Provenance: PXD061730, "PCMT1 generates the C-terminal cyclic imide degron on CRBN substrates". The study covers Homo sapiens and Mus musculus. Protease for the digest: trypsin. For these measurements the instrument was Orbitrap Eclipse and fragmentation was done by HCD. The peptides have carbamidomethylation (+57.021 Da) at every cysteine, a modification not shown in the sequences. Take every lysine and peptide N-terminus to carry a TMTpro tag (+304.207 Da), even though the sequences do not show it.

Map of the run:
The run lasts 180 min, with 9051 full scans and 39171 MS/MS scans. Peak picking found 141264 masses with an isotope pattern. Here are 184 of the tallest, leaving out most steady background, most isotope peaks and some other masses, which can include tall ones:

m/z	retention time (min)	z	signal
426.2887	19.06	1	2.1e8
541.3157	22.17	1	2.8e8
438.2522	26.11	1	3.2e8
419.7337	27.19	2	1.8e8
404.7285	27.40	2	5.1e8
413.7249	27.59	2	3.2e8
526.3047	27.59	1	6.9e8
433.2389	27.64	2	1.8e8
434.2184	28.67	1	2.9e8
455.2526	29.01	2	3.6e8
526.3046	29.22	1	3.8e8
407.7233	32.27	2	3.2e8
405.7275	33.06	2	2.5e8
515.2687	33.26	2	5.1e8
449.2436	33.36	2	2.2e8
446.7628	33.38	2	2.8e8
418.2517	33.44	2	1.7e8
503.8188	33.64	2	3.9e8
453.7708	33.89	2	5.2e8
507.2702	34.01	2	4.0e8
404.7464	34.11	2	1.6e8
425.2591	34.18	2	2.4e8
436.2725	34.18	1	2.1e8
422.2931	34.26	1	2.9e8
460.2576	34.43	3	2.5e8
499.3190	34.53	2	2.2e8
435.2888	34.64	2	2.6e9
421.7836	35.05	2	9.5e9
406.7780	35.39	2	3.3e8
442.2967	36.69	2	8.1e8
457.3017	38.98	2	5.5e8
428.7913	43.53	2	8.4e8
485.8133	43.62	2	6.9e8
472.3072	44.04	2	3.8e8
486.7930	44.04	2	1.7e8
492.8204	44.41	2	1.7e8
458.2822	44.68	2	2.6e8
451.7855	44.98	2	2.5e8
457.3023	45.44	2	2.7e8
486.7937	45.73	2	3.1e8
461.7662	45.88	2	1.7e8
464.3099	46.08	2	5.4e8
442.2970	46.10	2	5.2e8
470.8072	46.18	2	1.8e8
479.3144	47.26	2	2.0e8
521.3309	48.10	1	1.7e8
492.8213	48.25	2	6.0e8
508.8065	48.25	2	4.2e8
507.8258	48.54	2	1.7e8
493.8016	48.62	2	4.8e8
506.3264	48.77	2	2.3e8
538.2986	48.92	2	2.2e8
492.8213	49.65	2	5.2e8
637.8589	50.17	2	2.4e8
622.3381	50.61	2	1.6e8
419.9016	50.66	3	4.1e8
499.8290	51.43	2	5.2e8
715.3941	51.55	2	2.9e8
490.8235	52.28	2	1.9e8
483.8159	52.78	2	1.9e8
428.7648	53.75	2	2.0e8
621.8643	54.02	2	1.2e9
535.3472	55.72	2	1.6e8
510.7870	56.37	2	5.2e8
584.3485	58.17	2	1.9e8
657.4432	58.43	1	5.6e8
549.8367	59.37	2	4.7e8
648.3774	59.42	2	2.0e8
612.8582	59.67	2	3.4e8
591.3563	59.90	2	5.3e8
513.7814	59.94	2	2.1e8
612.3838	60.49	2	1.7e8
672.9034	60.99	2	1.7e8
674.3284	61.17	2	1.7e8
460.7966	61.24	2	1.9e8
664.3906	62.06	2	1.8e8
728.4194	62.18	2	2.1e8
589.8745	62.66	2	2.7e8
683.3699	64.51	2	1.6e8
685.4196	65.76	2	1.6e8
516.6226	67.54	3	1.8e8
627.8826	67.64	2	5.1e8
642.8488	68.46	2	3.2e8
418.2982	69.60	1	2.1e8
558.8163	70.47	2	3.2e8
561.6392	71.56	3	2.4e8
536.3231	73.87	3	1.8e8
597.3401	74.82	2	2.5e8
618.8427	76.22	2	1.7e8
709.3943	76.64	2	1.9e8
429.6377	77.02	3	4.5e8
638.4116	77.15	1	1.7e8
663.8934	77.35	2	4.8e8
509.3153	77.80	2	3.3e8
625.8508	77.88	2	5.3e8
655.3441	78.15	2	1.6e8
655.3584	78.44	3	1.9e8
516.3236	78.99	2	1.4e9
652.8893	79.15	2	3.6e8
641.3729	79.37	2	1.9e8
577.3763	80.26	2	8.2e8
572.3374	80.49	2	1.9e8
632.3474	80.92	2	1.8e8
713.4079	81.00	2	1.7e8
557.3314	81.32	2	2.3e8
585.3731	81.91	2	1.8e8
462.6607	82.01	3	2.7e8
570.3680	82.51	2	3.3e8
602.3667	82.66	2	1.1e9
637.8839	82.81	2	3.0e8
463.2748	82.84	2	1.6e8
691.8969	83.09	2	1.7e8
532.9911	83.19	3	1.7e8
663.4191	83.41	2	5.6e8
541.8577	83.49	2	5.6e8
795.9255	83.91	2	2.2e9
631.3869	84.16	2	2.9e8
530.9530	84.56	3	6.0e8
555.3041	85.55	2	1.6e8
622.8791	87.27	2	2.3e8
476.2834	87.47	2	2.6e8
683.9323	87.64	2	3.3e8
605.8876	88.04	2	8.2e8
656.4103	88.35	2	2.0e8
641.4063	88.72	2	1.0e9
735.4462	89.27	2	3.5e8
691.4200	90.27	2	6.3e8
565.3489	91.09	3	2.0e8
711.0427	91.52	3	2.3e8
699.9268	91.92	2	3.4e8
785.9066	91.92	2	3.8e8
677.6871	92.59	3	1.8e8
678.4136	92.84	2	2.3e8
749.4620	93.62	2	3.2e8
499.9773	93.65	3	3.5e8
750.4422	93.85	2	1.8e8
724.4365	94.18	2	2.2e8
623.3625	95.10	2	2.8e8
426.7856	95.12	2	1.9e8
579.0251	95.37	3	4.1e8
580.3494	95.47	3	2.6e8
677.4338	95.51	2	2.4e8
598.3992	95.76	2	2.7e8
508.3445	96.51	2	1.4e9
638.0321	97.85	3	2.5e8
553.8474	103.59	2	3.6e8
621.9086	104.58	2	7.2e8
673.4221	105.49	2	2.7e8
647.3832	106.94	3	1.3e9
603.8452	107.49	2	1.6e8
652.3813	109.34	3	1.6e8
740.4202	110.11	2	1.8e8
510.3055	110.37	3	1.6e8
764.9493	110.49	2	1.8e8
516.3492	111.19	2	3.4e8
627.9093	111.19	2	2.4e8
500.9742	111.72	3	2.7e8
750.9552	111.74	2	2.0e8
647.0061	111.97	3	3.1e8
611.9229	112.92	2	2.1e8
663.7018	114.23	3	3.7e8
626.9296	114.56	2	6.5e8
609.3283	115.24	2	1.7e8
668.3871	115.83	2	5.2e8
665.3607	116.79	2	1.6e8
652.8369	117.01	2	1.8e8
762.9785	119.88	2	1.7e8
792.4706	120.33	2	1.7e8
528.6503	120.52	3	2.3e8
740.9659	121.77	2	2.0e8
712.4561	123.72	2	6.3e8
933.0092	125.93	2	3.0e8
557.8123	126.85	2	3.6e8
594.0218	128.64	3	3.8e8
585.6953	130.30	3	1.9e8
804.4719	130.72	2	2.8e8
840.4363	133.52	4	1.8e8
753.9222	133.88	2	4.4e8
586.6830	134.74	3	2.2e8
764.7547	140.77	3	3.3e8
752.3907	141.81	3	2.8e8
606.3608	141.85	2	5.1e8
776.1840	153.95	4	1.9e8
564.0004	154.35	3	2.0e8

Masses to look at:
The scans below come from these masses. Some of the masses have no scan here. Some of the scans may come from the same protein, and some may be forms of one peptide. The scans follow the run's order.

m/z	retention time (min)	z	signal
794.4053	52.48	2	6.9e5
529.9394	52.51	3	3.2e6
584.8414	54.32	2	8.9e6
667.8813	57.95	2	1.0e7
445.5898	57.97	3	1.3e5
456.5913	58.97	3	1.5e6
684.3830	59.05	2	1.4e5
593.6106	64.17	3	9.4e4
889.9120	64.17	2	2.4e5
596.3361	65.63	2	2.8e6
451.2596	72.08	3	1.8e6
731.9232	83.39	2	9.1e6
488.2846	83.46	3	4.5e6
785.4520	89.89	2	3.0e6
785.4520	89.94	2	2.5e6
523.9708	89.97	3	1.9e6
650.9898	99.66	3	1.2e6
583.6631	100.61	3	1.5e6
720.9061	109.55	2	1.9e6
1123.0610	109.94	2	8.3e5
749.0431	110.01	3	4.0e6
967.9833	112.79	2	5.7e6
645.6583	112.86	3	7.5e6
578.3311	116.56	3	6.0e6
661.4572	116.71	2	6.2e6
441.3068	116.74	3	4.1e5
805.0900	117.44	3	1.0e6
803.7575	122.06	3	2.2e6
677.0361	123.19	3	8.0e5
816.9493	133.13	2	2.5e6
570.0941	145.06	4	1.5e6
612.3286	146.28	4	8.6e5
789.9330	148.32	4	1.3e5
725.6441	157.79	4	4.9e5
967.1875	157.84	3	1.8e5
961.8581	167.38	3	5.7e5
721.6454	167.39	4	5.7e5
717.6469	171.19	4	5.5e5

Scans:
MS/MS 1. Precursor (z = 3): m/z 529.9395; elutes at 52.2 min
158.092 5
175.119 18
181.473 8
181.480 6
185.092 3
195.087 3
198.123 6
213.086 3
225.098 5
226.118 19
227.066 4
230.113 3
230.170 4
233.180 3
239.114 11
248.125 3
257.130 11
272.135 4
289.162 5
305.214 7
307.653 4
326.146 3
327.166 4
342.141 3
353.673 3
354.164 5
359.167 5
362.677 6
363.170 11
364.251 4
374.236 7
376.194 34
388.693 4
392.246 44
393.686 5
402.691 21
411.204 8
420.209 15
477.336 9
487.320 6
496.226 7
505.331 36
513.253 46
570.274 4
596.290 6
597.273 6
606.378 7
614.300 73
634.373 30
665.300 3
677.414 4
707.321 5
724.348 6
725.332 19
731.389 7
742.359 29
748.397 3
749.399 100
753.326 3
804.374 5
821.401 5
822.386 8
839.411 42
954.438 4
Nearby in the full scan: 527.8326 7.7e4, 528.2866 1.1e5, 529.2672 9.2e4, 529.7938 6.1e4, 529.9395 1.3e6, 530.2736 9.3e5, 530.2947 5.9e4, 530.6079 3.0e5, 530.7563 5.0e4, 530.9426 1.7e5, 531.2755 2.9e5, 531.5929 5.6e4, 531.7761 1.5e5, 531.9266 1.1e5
Proposed sequence: SLEDPQTHSNR (confidence 99%)
Protein: Heat shock protein HSP 90-beta (Hsp90ab1, P11499)
Peak assignments:
y(1)-NH3: 158.092
y(1): 175.119
int. DP-CO: 185.092
int. PQ-CO: 198.123
int. DP: 213.086
int. HS: 225.098
int. PQ: 226.118
int. QT: 230.113
int. TH: 239.114
y(4)-H2O++: 248.125
y(4)++: 257.130
y(2)-NH3: 272.135
y(2): 289.162
cleaved tag: 305.214
y(5)++: 307.653
int. THS: 326.146
int. PQT: 327.166
y(3)-NH3: 359.167
y(6)-H2O++: 362.677
y(6)-NH3++: 363.170
a(1): 364.251
y(3): 376.194
b(1): 392.246
y(7)-H2O++: 411.204
y(7)++: 420.209
a(2): 477.336
b(2)-H2O: 487.320
y(4)-NH3: 496.226
b(2): 505.331
y(4): 513.253
y(5)-H2O: 596.290
y(5)-NH3: 597.273
a(3): 606.378
y(5): 614.300
b(3): 634.373
int. PQTHSN: 665.300
y(6)-H2O: 724.348
y(6)-NH3: 725.332
b(4)-H2O: 731.389
y(6): 742.359
b(4): 749.399
y(7)-H2O: 821.401
y(7)-NH3: 822.386
y(7): 839.411
y(8): 954.438

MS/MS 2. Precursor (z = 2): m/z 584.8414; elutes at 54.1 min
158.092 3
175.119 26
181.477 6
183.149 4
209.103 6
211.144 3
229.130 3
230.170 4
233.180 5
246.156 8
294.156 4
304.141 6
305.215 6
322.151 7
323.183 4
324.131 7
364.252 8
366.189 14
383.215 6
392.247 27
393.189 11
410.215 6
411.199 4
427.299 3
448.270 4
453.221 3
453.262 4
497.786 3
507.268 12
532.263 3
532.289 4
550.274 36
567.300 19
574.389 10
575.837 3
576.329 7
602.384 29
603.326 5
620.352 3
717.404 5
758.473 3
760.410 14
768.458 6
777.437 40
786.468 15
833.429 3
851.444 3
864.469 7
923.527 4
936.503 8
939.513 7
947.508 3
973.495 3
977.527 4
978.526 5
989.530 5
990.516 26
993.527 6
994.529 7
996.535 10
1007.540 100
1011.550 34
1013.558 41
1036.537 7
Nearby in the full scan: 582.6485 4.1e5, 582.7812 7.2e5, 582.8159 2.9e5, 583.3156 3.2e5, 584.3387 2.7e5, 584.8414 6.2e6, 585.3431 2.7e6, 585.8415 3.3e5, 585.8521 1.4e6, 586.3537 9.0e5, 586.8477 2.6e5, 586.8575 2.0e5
Proposed sequence: SPLPSHAR (confidence 99%)
Protein: Isoform 4 of Myelin basic protein (Mbp, P04370-4) (or a close relative)
Peak assignments:
y(1)-NH3: 158.092
y(1): 175.119
int. PL-CO: 183.149
int. HA: 209.103
int. PL: 211.144
y(2)-NH3: 229.130
y(2): 246.156
int. PSH-H2O: 304.141
cleaved tag: 305.215
int. PSH: 322.151
a(1): 364.252
y(3)-NH3: 366.189
y(3): 383.215
b(1): 392.247
int. PSHA: 393.189
y(4)-NH3: 453.221
b(6)-H2O++: 453.262
b(7)++: 497.786
int. PLPSH: 532.289
y(5)-NH3: 550.274
y(5): 567.300
a(3): 574.389
precursor-H2O++: 575.837
precursor-NH3++: 576.329
b(3): 602.384
int. PLPSHA: 603.326
a(5): 758.473
y(7)-NH3: 760.410
b(5)-H2O: 768.458
y(7): 777.437
b(5): 786.468
b(6): 923.527

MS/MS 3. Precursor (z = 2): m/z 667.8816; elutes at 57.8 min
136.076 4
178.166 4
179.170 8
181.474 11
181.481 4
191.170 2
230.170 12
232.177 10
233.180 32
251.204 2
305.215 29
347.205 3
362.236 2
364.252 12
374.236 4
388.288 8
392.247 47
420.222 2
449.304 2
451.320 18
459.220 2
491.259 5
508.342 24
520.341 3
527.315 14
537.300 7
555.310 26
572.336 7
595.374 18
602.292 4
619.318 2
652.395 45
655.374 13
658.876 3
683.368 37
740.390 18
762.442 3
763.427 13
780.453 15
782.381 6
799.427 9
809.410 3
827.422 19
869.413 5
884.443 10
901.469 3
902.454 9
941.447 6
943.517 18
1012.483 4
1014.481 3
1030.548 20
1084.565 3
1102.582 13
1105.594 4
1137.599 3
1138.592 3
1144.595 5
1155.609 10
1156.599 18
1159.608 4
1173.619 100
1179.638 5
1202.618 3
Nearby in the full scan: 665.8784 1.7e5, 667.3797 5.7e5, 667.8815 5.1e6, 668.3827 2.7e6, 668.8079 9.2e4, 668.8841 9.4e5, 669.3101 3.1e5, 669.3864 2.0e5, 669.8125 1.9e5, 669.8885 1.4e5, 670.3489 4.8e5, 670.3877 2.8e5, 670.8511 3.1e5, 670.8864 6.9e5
Proposed sequence: SYQGSGK (confidence 99%)
Protein: Metabotropic glutamate receptor 1 (Grm1, P97772)
Peak assignments:
Imm-Y: 136.076
cleaved tag: 305.215
a(1): 364.252
b(1): 392.247
y(1): 451.320
y(2): 508.342
a(2): 527.315
b(2)-H2O: 537.300
b(2): 555.310
y(3): 595.374
y(4): 652.395
a(3): 655.374
precursor-H2O++: 658.876
b(3): 683.368
b(4): 740.390
y(5)-H2O: 762.442
y(5)-NH3: 763.427
y(5): 780.453
a(5): 799.427
b(5)-H2O: 809.410
b(5): 827.422
b(6): 884.443
y(6): 943.517

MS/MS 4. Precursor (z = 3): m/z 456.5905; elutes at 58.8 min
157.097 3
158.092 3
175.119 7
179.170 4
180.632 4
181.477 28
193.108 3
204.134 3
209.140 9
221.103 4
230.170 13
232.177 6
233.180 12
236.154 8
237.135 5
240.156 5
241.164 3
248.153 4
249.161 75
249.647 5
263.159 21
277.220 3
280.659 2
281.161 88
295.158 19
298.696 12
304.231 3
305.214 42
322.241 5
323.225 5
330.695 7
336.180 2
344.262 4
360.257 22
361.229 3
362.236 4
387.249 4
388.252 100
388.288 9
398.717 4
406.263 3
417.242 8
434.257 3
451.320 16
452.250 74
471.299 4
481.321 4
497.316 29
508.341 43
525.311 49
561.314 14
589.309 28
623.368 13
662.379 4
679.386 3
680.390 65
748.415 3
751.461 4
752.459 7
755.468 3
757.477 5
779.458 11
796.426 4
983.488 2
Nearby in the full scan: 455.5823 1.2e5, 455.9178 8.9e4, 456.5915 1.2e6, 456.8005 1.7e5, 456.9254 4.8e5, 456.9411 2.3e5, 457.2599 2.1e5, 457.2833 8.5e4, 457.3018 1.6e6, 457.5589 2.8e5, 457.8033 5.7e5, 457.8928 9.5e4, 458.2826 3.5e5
Proposed sequence: M[Oxidation]HVGDGK (confidence 99%)
Protein: Metabotropic glutamate receptor 1 (Grm1, P97772) (or a close relative)
Peak assignments:
b(2)++: 295.158
cleaved tag: 305.214
y(1): 451.320
b(1): 452.250
y(2): 508.341
b(2)-CH4SO: 525.311
a(2): 561.314
b(2): 589.309
y(3): 623.368
y(4)-H2O: 662.379
y(4): 680.390
y(5): 779.458
b(5)-CH4SO: 796.426

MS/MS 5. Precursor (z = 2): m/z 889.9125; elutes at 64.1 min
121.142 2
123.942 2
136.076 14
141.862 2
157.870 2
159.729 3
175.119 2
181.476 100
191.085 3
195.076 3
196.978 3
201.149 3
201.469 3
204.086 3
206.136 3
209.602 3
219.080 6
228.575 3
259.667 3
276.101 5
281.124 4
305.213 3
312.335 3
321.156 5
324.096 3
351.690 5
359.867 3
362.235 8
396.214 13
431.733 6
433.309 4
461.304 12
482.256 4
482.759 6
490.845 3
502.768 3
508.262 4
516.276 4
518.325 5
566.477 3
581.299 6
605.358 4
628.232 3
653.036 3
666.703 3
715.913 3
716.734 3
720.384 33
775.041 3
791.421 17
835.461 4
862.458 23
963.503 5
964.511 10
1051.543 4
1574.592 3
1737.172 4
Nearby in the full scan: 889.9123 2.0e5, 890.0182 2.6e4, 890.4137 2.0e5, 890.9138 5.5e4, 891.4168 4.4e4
Proposed sequence: GVGSN[Deamidated]AATSQM[Oxidation]AGGYS (confidence 99%)
Protein: Plasmolipin (Pllp, Q9DCU2)
Peak assignments:
Imm-Y: 136.076
int. M[Oxidation]AG: 276.101
cleaved tag: 305.213
b(1): 362.235
a(2): 433.309
b(2): 461.304
b(3): 518.325
b(4): 605.358
b(5): 720.384
b(6): 791.421
b(7): 862.458
b(8): 963.503

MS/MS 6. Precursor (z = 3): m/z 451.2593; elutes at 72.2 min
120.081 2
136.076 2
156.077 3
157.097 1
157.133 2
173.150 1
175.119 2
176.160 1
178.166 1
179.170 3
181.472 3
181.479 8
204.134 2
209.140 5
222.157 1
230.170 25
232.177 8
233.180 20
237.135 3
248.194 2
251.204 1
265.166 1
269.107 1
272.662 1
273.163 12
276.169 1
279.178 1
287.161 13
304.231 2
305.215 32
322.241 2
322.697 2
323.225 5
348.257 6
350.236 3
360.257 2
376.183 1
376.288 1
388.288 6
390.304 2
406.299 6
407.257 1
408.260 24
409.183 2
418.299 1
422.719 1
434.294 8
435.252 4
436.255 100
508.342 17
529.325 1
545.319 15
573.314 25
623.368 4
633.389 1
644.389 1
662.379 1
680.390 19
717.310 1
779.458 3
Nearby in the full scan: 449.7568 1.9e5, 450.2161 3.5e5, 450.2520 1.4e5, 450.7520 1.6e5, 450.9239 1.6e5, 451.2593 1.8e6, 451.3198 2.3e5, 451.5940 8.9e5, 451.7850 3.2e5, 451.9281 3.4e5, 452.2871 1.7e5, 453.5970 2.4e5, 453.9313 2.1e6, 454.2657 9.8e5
Compared with scan 4, this peptide measures about 15.99 Da lighter. Shared peaks include that scan's y(2), y(3), y(4) and y(5). Shifted by that mass, divided by the ion's charge: that scan's b(1) to 436.255, b(2) to 573.314, b(2)++ to 287.161.
Proposed sequence: MHVGDGK (confidence 99%)
Protein: Metabotropic glutamate receptor 1 (Grm1, P97772) (or a close relative)
Peak assignments:
int. VG: 157.097
int. HV-CO: 209.140
int. HV: 237.135
b(2)++: 287.161
cleaved tag: 305.215
a(1): 408.260
int. HVGD: 409.183
b(5)++: 422.719
y(1)-NH3: 434.294
b(1): 436.255
y(2): 508.342
a(2): 545.319
b(2): 573.314
y(3): 623.368
a(3): 644.389
y(4)-H2O: 662.379
y(4): 680.390
y(5): 779.458

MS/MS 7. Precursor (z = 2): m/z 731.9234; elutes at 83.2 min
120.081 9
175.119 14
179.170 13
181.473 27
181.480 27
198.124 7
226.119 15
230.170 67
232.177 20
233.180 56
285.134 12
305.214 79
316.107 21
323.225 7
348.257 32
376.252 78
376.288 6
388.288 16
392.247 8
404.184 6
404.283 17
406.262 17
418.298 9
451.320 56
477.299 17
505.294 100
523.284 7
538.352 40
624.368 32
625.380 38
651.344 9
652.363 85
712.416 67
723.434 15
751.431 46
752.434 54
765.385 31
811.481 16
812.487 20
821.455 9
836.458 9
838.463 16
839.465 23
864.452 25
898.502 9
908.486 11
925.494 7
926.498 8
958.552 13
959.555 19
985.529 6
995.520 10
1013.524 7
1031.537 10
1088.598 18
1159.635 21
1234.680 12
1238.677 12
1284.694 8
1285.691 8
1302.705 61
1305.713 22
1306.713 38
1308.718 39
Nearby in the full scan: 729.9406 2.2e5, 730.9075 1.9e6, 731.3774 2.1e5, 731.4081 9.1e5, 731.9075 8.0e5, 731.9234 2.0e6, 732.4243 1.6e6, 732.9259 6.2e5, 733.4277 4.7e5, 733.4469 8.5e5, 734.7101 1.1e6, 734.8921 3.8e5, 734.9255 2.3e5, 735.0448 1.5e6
Proposed sequence: AEFVSSSK (confidence 99%)
Protein: Leucine zipper transcription factor-like protein 1 (Lztfl1, Q9JHQ5)
Peak assignments:
Imm-F: 120.081
cleaved tag: 305.214
a(1): 348.257
b(1): 376.252
y(1): 451.320
a(2): 477.299
b(2): 505.294
y(2): 538.352
a(3): 624.368
y(3): 625.380
b(3): 652.363
y(4): 712.416
a(4): 723.434
b(4): 751.431
y(5): 811.481
b(5): 838.463
b(6): 925.494
b(6) isotope: 926.498
y(6): 958.552

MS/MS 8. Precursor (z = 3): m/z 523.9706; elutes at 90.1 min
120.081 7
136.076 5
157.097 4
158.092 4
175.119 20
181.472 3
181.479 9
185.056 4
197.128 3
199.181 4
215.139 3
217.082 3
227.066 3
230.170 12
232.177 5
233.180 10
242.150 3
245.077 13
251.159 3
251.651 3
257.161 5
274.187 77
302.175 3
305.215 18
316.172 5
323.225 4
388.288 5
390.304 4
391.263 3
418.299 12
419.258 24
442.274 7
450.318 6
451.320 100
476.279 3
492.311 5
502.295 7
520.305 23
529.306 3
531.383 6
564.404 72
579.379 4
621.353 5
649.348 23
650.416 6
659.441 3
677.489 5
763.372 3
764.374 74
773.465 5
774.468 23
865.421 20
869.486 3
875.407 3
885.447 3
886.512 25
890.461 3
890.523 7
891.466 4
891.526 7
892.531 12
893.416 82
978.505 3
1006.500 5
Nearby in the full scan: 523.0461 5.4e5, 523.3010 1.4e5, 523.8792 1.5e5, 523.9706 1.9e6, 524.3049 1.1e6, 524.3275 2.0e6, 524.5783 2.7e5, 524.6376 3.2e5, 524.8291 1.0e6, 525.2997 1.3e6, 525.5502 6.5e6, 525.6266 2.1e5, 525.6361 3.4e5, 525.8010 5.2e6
Proposed sequence: NTEDEILK (confidence 99%)
Protein: Cell division cycle 5-like protein (Cdc5l, Q6A068)
Peak assignments:
int. ED-CO: 217.082
int. ED-H2O: 227.066
int. ED: 245.077
cleaved tag: 305.215
a(1): 391.263
b(1): 419.258
y(1): 451.320
a(2): 492.311
b(2)-H2O: 502.295
b(2): 520.305
y(2): 564.404
a(3): 621.353
b(3): 649.348
y(3): 677.489
b(4): 764.374
a(5): 865.421
b(5)-H2O: 875.407
b(5): 893.416
a(6): 978.505
b(6): 1006.500

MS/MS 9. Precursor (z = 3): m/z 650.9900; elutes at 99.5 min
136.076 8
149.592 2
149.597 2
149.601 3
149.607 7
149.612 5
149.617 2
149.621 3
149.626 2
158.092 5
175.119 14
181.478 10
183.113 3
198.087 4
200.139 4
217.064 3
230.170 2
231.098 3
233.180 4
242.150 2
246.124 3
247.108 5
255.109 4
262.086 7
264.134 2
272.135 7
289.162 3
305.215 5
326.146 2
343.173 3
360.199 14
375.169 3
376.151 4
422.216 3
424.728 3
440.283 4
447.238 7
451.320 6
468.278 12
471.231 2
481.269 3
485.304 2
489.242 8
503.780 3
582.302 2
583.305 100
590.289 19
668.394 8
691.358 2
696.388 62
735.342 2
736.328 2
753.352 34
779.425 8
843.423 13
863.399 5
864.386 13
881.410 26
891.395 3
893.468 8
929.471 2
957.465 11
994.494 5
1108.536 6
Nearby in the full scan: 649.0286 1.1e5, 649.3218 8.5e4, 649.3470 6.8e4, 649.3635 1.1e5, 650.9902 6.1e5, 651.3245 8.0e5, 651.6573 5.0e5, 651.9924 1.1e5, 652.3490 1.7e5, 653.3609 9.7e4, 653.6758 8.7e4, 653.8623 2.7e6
Proposed sequence: YDIM[Oxidation]NLQYTEANR (confidence 99%)
Protein: Metabotropic glutamate receptor 1 (Grm1, P97772)
Peak assignments:
Imm-Y: 136.076
y(1)-NH3: 158.092
y(1): 175.119
int. TE: 231.098
int. LQ: 242.150
int. M[Oxidation]N: 262.086
y(2)-NH3: 272.135
y(2): 289.162
cleaved tag: 305.215
y(3)-NH3: 343.173
y(3): 360.199
int. IM[Oxidation]N: 375.169
int. DIM[Oxidation]: 376.151
a(1): 440.283
b(1): 468.278
y(4)-H2O: 471.231
y(4): 489.242
b(2): 583.305
y(5): 590.289
a(3): 668.394
b(3): 696.388
y(6)-H2O: 735.342
y(6)-NH3: 736.328
y(6): 753.352
b(4)-CH4SO: 779.425
b(4): 843.423
y(7)-H2O: 863.399
y(7)-NH3: 864.386
y(7): 881.410
b(5)-CH4SO: 893.468
a(5): 929.471
b(5): 957.465
y(8): 994.494
y(9): 1108.536

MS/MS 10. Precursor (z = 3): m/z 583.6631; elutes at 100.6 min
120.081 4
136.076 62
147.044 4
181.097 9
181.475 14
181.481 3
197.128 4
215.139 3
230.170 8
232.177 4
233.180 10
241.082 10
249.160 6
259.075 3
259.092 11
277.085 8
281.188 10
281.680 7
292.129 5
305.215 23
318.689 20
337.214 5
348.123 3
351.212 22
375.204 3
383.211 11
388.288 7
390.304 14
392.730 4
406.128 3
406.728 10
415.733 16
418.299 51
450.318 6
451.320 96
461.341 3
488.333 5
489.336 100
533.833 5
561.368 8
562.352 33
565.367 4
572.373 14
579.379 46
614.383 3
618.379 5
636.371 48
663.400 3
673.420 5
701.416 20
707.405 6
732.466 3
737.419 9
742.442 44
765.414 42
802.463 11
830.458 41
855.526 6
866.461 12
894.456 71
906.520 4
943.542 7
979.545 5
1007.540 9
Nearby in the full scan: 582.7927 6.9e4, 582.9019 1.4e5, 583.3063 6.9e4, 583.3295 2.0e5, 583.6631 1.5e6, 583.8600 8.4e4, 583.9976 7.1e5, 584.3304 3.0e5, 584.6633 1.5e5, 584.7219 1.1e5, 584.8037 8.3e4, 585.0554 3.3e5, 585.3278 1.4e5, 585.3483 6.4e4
Proposed sequence: LAM[Oxidation]EEIYQK (confidence 99%)
Protein: Atlastin-2 (Atl2, Q6PA06)
Peak assignments:
Imm-Y: 136.076
int. EE-H2O: 241.082
int. M[Oxidation]E-H2O: 259.075
int. EE: 259.092
int. M[Oxidation]E: 277.085
y(2)-NH3++: 281.680
int. YQ: 292.129
cleaved tag: 305.215
int. AM[Oxidation]E: 348.123
a(1): 390.304
int. M[Oxidation]EE: 406.128
b(1): 418.299
y(1): 451.320
a(2): 461.341
b(2): 489.336
y(2)-H2O: 561.368
y(2)-NH3: 562.352
b(3)-CH4SO: 572.373
y(2): 579.379
b(3): 636.371
b(4)-CH4SO: 701.416
a(4): 737.419
y(3): 742.442
b(4): 765.414
b(5)-CH4SO: 830.458
y(4): 855.526
a(5): 866.461
b(5): 894.456
b(6)-CH4SO: 943.542
a(6): 979.545
b(6): 1007.540

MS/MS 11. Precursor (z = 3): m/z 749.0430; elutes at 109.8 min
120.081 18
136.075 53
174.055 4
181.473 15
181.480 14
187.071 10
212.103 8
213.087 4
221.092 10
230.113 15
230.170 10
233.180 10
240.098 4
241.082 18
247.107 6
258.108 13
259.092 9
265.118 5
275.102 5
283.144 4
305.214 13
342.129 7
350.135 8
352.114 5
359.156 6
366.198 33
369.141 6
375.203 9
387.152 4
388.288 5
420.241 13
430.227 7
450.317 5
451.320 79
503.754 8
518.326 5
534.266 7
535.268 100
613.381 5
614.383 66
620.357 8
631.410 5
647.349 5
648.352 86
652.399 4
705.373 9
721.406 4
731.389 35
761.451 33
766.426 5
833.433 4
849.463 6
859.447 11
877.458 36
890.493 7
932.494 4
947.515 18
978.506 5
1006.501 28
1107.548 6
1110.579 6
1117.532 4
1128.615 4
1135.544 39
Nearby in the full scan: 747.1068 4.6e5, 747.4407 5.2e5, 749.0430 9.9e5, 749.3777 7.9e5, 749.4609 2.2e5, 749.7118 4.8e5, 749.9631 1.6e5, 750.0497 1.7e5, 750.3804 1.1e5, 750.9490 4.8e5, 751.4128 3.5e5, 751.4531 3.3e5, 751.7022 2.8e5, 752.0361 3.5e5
Proposed sequence: DDITQEEYGEFYK (confidence 99%)
Protein: Heat shock protein HSP 90-beta (Hsp90ab1, P11499)
Peak assignments:
Imm-F: 120.081
Imm-Y: 136.075
int. GE: 187.071
int. TQ-H2O: 212.103
int. YG: 221.092
int. TQ: 230.113
int. QE-H2O: 240.098
int. EE-H2O: 241.082
int. QE: 258.108
int. EE: 259.092
cleaved tag: 305.214
int. EYG: 350.135
int. TQE: 359.156
int. QEE-H2O: 369.141
int. QEE: 387.152
b(1): 420.241
y(1): 451.320
b(2): 535.268
y(2): 614.383
a(3): 620.357
b(3): 648.352
b(4)-H2O: 731.389
y(3): 761.451
a(5): 849.463
b(5)-H2O: 859.447
b(5): 877.458
y(4): 890.493
y(5): 947.515
a(6): 978.506
b(6): 1006.501
a(7): 1107.548
y(6): 1110.579
b(7)-H2O: 1117.532
b(7): 1135.544

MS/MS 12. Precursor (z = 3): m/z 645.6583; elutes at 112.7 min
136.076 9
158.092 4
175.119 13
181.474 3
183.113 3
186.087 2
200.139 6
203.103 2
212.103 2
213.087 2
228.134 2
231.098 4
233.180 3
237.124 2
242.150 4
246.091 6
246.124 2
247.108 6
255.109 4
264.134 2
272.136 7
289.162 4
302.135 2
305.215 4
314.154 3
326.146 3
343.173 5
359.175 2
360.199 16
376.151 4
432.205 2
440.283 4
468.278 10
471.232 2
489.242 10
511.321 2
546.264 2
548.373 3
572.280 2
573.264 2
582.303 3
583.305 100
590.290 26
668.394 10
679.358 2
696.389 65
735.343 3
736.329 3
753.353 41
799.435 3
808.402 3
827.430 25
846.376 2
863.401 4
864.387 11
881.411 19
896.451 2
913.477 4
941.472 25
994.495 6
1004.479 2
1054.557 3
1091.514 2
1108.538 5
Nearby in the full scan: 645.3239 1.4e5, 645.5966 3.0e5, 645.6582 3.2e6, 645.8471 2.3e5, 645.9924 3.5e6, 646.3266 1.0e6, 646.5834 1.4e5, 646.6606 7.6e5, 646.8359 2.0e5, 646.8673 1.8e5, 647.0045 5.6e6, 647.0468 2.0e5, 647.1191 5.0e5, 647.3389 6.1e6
Against scan 9, this peptide measures about 16.00 Da lighter. Recurring here: scan 9's y(2), y(3), y(4), y(5), y(6), y(7), y(8) and y(9). Shifted by that mass: that scan's b(4) to 827.430, b(5) to 941.472.
Proposed sequence: YDIMNLQYTEANR (confidence 99%)
Protein: Metabotropic glutamate receptor 1 (Grm1, P97772)
Peak assignments:
Imm-Y: 136.076
y(1)-NH3: 158.092
y(1): 175.119
int. AN: 186.087
int. NL-CO: 200.139
int. TE-CO: 203.103
int. TE-H2O: 213.087
int. NL: 228.134
int. TE: 231.098
int. LQ: 242.150
int. MN: 246.091
y(2)-NH3: 272.136
y(2): 289.162
int. TEA: 302.135
cleaved tag: 305.215
y(3)-NH3: 343.173
int. IMN: 359.175
y(3): 360.199
y(7)-H2O++: 432.205
a(1): 440.283
b(1): 468.278
y(4)-H2O: 471.232
y(4): 489.242
y(9)-NH3++: 546.264
y(5)-H2O: 572.280
y(5)-NH3: 573.264
b(2): 583.305
y(5): 590.290
a(3): 668.394
b(3): 696.389
y(6)-H2O: 735.343
y(6)-NH3: 736.329
y(6): 753.353
a(4): 799.435
b(4): 827.430
y(7)-H2O: 863.401
y(7)-NH3: 864.387
y(7): 881.411
a(5): 913.477
b(5): 941.472
y(8): 994.495
b(6): 1054.557
y(9)-NH3: 1091.514
y(9): 1108.538

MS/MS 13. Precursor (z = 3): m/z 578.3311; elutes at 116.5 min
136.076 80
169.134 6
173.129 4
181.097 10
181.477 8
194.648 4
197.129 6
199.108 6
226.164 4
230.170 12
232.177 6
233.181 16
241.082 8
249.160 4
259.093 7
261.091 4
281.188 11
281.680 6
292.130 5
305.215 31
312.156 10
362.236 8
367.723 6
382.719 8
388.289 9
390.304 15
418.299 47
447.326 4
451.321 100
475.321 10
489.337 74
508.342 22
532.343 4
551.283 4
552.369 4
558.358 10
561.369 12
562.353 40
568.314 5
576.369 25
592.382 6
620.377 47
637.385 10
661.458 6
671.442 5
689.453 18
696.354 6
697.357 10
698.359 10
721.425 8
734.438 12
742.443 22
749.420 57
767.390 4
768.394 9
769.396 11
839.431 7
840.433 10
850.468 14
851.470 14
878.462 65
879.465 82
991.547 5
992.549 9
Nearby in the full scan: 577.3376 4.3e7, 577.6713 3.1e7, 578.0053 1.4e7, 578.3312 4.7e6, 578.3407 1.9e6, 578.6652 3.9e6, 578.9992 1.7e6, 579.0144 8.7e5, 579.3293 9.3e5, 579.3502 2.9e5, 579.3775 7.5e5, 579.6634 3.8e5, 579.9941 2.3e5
Against scan 10, this peptide measures about 16.00 Da lighter. Shared peaks include scan 10's b(1), b(2), y(1) and y(3). Shifted by that mass: scan 10's b(3) to 620.377, b(4) to 749.420, b(5) to 878.462, b(6) to 991.547.
Proposed sequence: LAMEEIYQK (confidence 99%)
Protein: Atlastin-2 (Atl2, Q6PA06)
Peak assignments:
Imm-Y: 136.076
y(1)++: 226.164
int. EE-H2O: 241.082
int. EE: 259.093
int. ME: 261.091
y(2)-NH3++: 281.680
int. YQ: 292.130
cleaved tag: 305.215
a(1): 390.304
b(1): 418.299
y(1): 451.321
b(2): 489.337
y(2)-H2O: 561.369
y(2)-NH3: 562.353
a(3): 592.382
b(3): 620.377
a(4): 721.425
y(3): 742.443
b(4): 749.420
a(5): 850.468
a(5) isotope: 851.470
b(5): 878.462
b(6): 991.547

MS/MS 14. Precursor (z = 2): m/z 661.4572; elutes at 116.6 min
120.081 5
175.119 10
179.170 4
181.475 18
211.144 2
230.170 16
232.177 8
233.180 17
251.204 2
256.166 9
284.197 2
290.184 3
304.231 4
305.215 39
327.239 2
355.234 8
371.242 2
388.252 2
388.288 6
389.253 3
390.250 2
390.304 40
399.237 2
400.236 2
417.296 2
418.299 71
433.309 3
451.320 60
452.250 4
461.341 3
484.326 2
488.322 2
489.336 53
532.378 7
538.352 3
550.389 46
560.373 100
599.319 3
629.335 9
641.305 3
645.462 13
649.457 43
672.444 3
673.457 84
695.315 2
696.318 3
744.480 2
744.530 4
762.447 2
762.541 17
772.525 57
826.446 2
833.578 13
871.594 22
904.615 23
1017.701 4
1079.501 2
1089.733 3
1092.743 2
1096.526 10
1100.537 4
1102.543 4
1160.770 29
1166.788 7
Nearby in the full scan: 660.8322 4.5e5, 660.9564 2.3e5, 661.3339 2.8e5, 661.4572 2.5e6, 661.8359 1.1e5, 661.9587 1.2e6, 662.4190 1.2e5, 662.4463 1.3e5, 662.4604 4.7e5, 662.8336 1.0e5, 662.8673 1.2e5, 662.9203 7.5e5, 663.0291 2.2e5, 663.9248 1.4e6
Proposed sequence: IAAIVVK (confidence 99%)
Protein: Tight junction protein 2 (Tjp2, Q9Z0U1)
Peak assignments:
int. AAI: 256.166
int. AIV: 284.197
cleaved tag: 305.215
int. AAIV: 355.234
a(1): 390.304
y(5)++: 417.296
b(1): 418.299
y(1)-H2O: 433.309
y(1): 451.320
a(2): 461.341
b(2): 489.336
a(3): 532.378
y(2): 550.389
b(3): 560.373
a(4): 645.462
y(3): 649.457
b(4): 673.457
y(4)-H2O: 744.530
y(4): 762.541
b(5): 772.525
y(5): 833.578
b(6): 871.594
y(6): 904.615

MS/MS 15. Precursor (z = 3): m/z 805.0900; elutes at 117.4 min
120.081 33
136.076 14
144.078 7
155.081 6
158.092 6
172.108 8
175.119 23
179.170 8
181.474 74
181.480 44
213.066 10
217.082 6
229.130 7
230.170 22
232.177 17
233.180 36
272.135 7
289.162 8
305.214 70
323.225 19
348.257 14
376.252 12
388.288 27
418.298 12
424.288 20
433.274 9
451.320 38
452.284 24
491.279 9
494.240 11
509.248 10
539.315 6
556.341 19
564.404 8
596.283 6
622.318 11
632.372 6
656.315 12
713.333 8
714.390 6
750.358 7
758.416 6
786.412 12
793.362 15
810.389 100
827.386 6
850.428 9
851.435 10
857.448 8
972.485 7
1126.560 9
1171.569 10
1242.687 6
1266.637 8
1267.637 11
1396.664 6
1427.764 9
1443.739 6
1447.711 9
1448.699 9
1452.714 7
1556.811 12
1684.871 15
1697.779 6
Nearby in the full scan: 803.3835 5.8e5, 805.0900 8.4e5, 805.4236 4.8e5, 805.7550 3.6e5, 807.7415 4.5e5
Proposed sequence: FSW[Trp->Kynurenin]GAEGQKPGFGYGGR (confidence 90%)
Protein: Isoform 4 of Myelin basic protein (Mbp, P04370-4) (or a close relative)
Peak assignments:
Imm-F: 120.081
Imm-Y: 136.076
y(1)-NH3: 158.092
y(1): 175.119
y(3)-NH3: 272.135
y(3): 289.162
cleaved tag: 305.214
a(1): 424.288
b(1): 452.284
y(5): 509.248
b(2): 539.315
y(6): 656.315
y(7): 713.333
y(11)++: 714.390
a(4): 758.416
b(4): 786.412
y(8)-NH3: 793.362
y(8): 810.389
b(5): 857.448
y(16)-H2O++: 972.485
b(8): 1171.569
y(9): 1242.687
y(11): 1427.764
y(12): 1556.811
y(14): 1684.871

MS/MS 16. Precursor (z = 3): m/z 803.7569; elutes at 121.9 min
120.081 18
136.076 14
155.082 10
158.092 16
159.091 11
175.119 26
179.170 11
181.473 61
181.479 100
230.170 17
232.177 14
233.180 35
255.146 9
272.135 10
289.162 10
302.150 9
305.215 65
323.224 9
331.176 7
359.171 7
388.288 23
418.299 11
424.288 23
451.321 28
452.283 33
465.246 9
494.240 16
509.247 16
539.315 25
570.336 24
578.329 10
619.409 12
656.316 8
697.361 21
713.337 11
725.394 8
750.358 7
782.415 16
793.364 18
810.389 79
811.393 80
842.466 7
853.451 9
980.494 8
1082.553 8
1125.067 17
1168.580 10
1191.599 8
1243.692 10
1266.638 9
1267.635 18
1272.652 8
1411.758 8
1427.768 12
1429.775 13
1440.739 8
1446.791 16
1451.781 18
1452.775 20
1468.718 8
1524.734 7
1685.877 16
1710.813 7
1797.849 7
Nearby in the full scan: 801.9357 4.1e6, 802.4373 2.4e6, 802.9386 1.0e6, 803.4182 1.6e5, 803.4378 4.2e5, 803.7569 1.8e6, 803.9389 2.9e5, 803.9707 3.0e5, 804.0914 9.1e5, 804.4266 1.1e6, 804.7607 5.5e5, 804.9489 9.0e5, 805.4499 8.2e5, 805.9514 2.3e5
Against scan 15, the neutral mass is about 4.00 Da lighter. Shared peaks include that scan's b(2), y(1), y(3), y(5), y(6), y(7), y(8) and y(11). Moved by the same mass: scan 15's b(4) to 782.415, b(5) to 853.451.
Proposed sequence: FSWGAEGQKPGFGYGGR (confidence 99%)
Protein: Isoform 4 of Myelin basic protein (Mbp, P04370-4) (or a close relative)
Peak assignments:
Imm-F: 120.081
Imm-Y: 136.076
y(1)-NH3: 158.092
Imm-W: 159.091
y(1): 175.119
y(3)-NH3: 272.135
y(3): 289.162
int. PGF: 302.150
cleaved tag: 305.215
int. PGFG: 359.171
a(1): 424.288
b(1): 452.283
y(5): 509.247
b(2): 539.315
y(6): 656.316
y(7): 713.337
b(3): 725.394
b(4): 782.415
y(8)-NH3: 793.364
y(8): 810.389
y(8) isotope: 811.393
b(5): 853.451
y(11): 1427.768

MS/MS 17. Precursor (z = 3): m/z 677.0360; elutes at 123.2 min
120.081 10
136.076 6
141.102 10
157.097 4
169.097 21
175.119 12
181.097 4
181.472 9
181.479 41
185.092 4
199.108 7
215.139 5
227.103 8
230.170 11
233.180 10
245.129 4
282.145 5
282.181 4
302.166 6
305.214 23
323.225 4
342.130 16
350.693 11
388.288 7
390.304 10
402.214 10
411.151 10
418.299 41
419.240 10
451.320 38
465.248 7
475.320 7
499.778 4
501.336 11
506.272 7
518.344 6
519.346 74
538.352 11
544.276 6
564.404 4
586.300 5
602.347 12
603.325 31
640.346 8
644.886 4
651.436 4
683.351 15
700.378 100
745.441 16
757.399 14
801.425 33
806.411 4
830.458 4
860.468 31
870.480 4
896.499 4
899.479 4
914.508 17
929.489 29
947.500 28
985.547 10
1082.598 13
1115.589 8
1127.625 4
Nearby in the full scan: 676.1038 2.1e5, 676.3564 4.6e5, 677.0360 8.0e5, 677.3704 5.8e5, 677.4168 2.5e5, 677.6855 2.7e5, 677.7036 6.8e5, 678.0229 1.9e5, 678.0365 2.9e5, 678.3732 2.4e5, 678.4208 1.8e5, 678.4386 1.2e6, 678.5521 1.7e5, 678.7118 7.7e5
Proposed sequence: LTPEDSPALTPPSPFR (confidence 99%)
Protein: Metabotropic glutamate receptor 1 (Grm1, P97772)
Peak assignments:
Imm-F: 120.081
int. PA-CO: 141.102
int. SP-CO: 157.097
int. PA: 169.097
y(1): 175.119
int. TP-H2O: 181.097
int. SP: 185.092
int. TP: 199.108
int. LT: 215.139
int. PE: 227.103
y(4)-NH3++: 245.129
int. PPS: 282.145
int. PAL: 282.181
y(5)++: 302.166
cleaved tag: 305.214
int. PED: 342.130
y(6)++: 350.693
a(1): 390.304
y(3)-NH3: 402.214
b(1): 418.299
y(3): 419.240
b(2)-H2O: 501.336
y(4): 506.272
b(2): 519.346
y(5)-NH3: 586.300
y(5): 603.325
y(6)-NH3: 683.351
y(6): 700.378
b(4): 745.441
y(7): 801.425
y(15)++: 806.411
b(5): 860.468
y(8)-H2O: 896.499
y(8): 914.508
b(6)-H2O: 929.489
b(6): 947.500
y(9): 985.547
y(10): 1082.598
b(8): 1115.589

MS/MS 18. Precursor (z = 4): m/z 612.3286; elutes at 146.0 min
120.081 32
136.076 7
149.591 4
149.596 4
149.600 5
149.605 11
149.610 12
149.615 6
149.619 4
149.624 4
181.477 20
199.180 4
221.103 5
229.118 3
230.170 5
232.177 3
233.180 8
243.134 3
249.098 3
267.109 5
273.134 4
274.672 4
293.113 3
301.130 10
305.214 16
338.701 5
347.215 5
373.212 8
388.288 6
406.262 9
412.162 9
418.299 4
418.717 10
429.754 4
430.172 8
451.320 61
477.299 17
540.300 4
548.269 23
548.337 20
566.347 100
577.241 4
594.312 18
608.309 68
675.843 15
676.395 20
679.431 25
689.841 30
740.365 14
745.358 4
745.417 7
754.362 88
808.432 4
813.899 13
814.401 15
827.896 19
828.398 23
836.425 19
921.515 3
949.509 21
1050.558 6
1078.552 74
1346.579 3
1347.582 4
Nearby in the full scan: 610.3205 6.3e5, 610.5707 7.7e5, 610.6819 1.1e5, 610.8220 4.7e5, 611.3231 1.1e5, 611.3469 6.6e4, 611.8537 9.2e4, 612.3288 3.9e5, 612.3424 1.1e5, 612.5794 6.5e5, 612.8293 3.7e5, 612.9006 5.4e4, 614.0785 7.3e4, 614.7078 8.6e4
Proposed sequence: TAAQCLEHYEFLLDK (confidence 99%)
Protein: Cell division cycle 5-like protein (Cdc5l, Q6A068)
Peak assignments:
Imm-F: 120.081
Imm-Y: 136.076
int. LD: 229.118
int. LE: 243.134
int. EH-H2O: 249.098
int. EH: 267.109
int. HY-CO: 273.134
y(2)-H2O++: 274.672
int. YE: 293.113
int. HY: 301.130
cleaved tag: 305.214
b(1): 406.262
int. EHY-H2O: 412.162
int. EHY: 430.172
y(1): 451.320
b(2): 477.299
b(3): 548.337
y(2): 566.347
int. HYEF: 577.241
b(8)++: 608.309
b(4): 676.395
y(3): 679.431
b(9)++: 689.841
b(10)-H2O++: 745.358
b(10)++: 754.362
a(5): 808.432
b(11)++: 827.896
b(11)++ isotope: 828.398
b(5): 836.425
a(6): 921.515
b(6): 949.509
a(7): 1050.558
b(7): 1078.552

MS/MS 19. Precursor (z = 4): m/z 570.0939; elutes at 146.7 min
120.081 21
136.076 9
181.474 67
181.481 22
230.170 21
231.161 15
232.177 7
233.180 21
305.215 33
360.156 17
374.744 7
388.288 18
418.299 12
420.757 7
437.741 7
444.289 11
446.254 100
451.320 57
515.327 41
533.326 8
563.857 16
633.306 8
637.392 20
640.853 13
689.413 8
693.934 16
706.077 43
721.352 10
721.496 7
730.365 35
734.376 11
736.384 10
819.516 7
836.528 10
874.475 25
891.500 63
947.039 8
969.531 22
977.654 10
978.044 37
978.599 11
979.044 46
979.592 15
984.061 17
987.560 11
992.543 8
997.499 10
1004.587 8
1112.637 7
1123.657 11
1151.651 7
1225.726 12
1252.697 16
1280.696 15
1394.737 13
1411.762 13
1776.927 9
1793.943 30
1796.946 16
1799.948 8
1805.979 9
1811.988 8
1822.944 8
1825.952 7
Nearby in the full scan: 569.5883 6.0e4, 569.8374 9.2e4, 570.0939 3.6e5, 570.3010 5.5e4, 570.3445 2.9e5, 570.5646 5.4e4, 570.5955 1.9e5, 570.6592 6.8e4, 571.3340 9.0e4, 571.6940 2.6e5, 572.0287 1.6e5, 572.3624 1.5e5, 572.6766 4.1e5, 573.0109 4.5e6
Proposed sequence: RAPFDLFENKK (confidence 99%)
Protein: Heat shock protein HSP 90-beta (Hsp90ab1, P11499) (or a close relative)
Peak assignments:
Imm-F: 120.081
b(1)++: 231.161
cleaved tag: 305.215
int. PFD: 360.156
b(5)-NH3++: 437.741
b(5)++: 446.254
y(1): 451.320
b(2)-NH3: 515.327
y(4)++: 563.857
y(5)++: 637.392
b(8)++: 640.853
y(6)++: 693.934
b(5)-NH3: 874.475
b(5): 891.500
b(6)-NH3: 987.560
b(6): 1004.587
a(7): 1123.657
b(7): 1151.651
a(8): 1252.697
b(8): 1280.696
b(9): 1394.737

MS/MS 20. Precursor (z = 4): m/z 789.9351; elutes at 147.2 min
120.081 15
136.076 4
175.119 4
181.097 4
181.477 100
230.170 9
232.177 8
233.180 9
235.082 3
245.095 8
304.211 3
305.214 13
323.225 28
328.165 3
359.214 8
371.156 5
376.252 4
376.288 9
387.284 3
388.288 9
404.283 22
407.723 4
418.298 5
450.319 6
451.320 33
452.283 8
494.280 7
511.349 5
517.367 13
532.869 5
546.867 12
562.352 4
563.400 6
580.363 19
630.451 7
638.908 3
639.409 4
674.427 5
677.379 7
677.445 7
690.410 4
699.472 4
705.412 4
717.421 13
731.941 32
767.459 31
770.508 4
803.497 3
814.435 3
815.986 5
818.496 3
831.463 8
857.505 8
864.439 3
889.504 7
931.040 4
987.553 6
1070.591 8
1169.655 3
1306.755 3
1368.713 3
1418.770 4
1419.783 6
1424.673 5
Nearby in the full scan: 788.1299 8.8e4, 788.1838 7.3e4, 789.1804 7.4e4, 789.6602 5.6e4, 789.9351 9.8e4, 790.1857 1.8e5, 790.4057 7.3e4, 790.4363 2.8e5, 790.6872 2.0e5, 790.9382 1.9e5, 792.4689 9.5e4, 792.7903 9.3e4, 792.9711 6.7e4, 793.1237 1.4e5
Proposed sequence: not identified

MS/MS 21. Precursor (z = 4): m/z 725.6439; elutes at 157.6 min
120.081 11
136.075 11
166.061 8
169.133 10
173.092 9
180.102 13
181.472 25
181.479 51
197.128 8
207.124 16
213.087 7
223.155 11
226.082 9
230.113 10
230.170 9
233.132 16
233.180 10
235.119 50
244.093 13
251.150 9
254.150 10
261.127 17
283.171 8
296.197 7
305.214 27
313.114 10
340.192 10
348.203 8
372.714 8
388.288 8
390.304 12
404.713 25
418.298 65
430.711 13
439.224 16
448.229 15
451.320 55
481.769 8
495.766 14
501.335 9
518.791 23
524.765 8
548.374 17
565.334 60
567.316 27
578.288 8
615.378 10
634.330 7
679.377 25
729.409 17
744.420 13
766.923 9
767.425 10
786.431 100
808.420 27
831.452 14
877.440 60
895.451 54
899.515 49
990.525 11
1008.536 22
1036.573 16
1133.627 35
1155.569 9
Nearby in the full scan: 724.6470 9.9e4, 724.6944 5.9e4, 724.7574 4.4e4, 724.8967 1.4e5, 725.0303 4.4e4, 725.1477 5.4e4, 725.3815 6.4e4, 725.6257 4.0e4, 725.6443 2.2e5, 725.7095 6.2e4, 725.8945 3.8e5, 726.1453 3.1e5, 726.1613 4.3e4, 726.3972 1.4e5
Proposed sequence: LM[Oxidation]NESLM[Oxidation]LVTALNPHIGYDK (confidence 99%)
Protein: Fumarate hydratase, mitochondrial (Fh, P97807)
Peak assignments:
Imm-Y: 136.075
int. TA: 173.092
int. PH-CO: 207.124
int. HI-CO: 223.155
int. NE-H2O: 226.082
int. LM[Oxidation]-CO: 233.132
int. PH: 235.119
int. NE: 244.093
int. HI: 251.150
int. LM[Oxidation]: 261.127
cleaved tag: 305.214
int. PHI: 348.203
a(1): 390.304
b(1): 418.298
y(1): 451.320
b(2)-CH4SO: 501.335
y(6)++: 518.791
b(2): 565.334
y(7)++: 567.316
b(3)-CH4SO: 615.378
b(3): 679.377
y(3): 729.409
b(4)-CH4SO: 744.420
y(11)++: 766.923
y(11)++ isotope: 767.425
y(4): 786.431
b(4): 808.420
b(5)-CH4SO: 831.452
b(5)-H2O: 877.440
b(5): 895.451
y(5): 899.515
b(6)-H2O: 990.525
b(6): 1008.536
y(6): 1036.573
y(7): 1133.627
b(7): 1155.569

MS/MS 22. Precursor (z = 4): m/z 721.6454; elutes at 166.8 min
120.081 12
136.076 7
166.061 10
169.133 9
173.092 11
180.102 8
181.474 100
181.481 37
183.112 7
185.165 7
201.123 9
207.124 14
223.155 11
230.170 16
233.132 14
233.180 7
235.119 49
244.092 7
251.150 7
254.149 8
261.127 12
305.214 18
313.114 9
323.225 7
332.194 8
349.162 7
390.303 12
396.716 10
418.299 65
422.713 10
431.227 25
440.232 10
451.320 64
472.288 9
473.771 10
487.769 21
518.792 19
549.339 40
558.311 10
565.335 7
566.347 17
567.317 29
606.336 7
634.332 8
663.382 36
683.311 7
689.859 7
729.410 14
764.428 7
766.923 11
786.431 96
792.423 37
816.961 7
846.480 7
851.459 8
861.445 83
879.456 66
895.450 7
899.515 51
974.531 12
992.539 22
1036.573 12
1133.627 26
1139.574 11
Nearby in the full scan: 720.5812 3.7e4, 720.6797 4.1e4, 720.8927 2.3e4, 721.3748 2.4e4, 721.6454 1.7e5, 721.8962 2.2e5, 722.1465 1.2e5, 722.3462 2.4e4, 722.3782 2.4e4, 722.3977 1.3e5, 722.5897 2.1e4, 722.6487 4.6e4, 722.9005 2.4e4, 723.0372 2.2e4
Against scan 21, this peptide measures about 15.99 Da lighter. The peaks in common include that scan's y(3), y(4), y(5), y(6), y(6)++, y(7), y(7)++ and y(11)++. Moved by the same mass: scan 21's b(2) to 549.339, b(3) to 663.382, b(4) to 792.423, b(5) to 879.456, b(6) to 992.539.
Proposed sequence: LMNESLM[Oxidation]LVTALNPHIGYDK (confidence 99%)
Protein: Fumarate hydratase, mitochondrial (Fh, P97807)
Peak assignments:
Imm-Y: 136.076
int. TA: 173.092
int. SL-H2O: 183.112
int. SL: 201.123
int. PH-CO: 207.124
int. HI-CO: 223.155
int. LM[Oxidation]-CO: 233.132
int. PH: 235.119
int. NE: 244.092
int. HI: 251.150
int. LM[Oxidation]: 261.127
cleaved tag: 305.214
int. NPH: 349.162
a(1): 390.303
b(1): 418.299
y(1): 451.320
y(6)++: 518.792
b(2): 549.339
y(7)-H2O++: 558.311
y(2): 566.347
y(7)++: 567.317
b(3): 663.382
int. PHIGYD: 683.311
y(3): 729.410
a(4): 764.428
y(11)++: 766.923
y(4): 786.431
b(4): 792.423
a(5): 851.459
b(5)-H2O: 861.445
b(5): 879.456
y(5): 899.515
b(6)-H2O: 974.531
b(6): 992.539
y(6): 1036.573
y(7): 1133.627
b(7): 1139.574

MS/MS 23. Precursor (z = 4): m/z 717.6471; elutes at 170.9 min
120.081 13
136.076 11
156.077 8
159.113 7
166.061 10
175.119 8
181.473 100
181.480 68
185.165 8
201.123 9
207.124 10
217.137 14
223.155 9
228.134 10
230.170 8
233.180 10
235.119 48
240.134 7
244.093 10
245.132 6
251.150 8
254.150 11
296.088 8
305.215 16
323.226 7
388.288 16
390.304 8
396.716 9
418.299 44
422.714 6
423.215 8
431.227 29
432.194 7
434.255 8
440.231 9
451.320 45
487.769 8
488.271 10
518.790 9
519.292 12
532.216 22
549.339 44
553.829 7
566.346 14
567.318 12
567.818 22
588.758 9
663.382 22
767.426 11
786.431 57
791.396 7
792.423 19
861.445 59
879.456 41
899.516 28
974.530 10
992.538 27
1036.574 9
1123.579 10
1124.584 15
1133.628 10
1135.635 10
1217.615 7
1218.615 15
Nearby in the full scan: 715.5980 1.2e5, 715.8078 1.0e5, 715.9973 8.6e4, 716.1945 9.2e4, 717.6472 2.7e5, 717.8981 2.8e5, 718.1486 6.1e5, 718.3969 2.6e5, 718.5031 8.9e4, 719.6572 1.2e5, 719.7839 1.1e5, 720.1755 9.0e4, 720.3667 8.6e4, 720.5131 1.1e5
Against scan 22, this peptide measures about 15.99 Da lighter. Shared peaks include that scan's y(1), y(2), y(4), y(5), y(6), y(6)++, y(7) and y(7)++. Moved by the same mass: scan 22's b(7) to 1123.579.
Proposed sequence: LMNESLMLVTALNPHIGYDK (confidence 99%)
Protein: Fumarate hydratase, mitochondrial (Fh, P97807)
Peak assignments:
Imm-Y: 136.076
int. SL: 201.123
int. PH-CO: 207.124
int. LM-CO: 217.137
int. HI-CO: 223.155
int. LN: 228.134
int. PH: 235.119
int. NE: 244.093
int. LM: 245.132
int. HI: 251.150
cleaved tag: 305.215
a(1): 390.304
b(1): 418.299
y(1): 451.320
y(6)++: 518.790
b(2): 549.339
y(2): 566.346
y(7)++: 567.318
b(3): 663.382
y(4): 786.431
b(4): 792.423
b(5)-H2O: 861.445
b(5): 879.456
y(5): 899.516
b(6)-H2O: 974.530
b(6): 992.538
y(6): 1036.574
b(7): 1123.579
y(7): 1133.628

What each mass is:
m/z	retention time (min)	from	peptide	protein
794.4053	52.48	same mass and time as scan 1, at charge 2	SLEDPQTHSNR	Hsp90ab1
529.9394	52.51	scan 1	SLEDPQTHSNR	Hsp90ab1
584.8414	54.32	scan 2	SPLPSHAR	Mbp (or a close relative)
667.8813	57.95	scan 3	SYQGSGK	Grm1
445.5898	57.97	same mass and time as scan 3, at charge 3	SYQGSGK	Grm1
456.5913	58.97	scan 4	M[Oxidation]HVGDGK	Grm1 (or a close relative)
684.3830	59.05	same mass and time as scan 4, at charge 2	M[Oxidation]HVGDGK	Grm1 (or a close relative)
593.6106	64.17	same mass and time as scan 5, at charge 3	GVGSN[Deamidated]AATSQM[Oxidation]AGGYS	Pllp
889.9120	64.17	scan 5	GVGSN[Deamidated]AATSQM[Oxidation]AGGYS	Pllp
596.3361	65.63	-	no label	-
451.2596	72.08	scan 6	MHVGDGK	Grm1 (or a close relative)
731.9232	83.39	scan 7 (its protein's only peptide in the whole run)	AEFVSSSK	Lztfl1 (rests on one peptide)
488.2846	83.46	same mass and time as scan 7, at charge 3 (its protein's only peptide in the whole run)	AEFVSSSK	Lztfl1 (rests on one peptide)
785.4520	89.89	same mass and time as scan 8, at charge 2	NTEDEILK	Cdc5l
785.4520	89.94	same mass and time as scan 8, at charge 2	NTEDEILK	Cdc5l
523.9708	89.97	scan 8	NTEDEILK	Cdc5l
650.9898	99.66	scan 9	YDIM[Oxidation]NLQYTEANR	Grm1
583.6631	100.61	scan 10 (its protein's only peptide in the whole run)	LAM[Oxidation]EEIYQK	Atl2 (rests on one peptide)
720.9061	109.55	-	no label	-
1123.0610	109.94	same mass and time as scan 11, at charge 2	DDITQEEYGEFYK	Hsp90ab1
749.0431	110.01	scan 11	DDITQEEYGEFYK	Hsp90ab1
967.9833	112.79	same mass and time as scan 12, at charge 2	YDIMNLQYTEANR	Grm1
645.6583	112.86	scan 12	YDIMNLQYTEANR	Grm1
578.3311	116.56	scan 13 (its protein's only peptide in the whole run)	LAMEEIYQK	Atl2 (rests on one peptide)
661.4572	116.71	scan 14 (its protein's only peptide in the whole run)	IAAIVVK	Tjp2 (rests on one peptide)
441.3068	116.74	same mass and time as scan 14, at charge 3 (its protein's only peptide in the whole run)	IAAIVVK	Tjp2 (rests on one peptide)
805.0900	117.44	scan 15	FSW[Trp->Kynurenin]GAEGQKPGFGYGGR	Mbp (or a close relative)
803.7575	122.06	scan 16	FSWGAEGQKPGFGYGGR	Mbp (or a close relative)
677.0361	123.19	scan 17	LTPEDSPALTPPSPFR	Grm1
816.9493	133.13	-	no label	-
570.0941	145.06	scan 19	RAPFDLFENKK	Hsp90ab1 (or a close relative)
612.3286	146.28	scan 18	TAAQCLEHYEFLLDK	Cdc5l
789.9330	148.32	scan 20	no label	-
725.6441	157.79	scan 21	LM[Oxidation]NESLM[Oxidation]LVTALNPHIGYDK	Fh
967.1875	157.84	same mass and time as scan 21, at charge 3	LM[Oxidation]NESLM[Oxidation]LVTALNPHIGYDK	Fh
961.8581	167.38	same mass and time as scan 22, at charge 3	LMNESLM[Oxidation]LVTALNPHIGYDK	Fh
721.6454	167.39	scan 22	LMNESLM[Oxidation]LVTALNPHIGYDK	Fh
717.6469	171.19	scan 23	LMNESLMLVTALNPHIGYDK	Fh

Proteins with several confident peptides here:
- Scans 1, 11 and 19: 3 peptides of Heat shock protein HSP 90-beta (Hsp90ab1, P11499). These scans cover residues 294-306, 338-348 and 669-679 of its 724 residues. 1 of the peptides could also come from a close relative.
- Scans 2, 15 and 16: 2 peptides of Isoform 4 of Myelin basic protein (Mbp, P04370-4). These scans cover residues 66-73 and 138-154 of its 195 residues. Each could also come from a close relative.
- Scans 3, 4, 6, 9, 12 and 17: 4 peptides of Metabotropic glutamate receptor 1 (Grm1, P97772). These scans cover residues 479-491, 858-864, 936-942 and 1142-1157 of its 1199 residues. 1 of the peptides could also come from a close relative.
- Scans 8 and 18: 2 peptides of Cell division cycle 5-like protein (Cdc5l, Q6A068). These scans cover residues 13-20 and 92-106 of its 802 residues.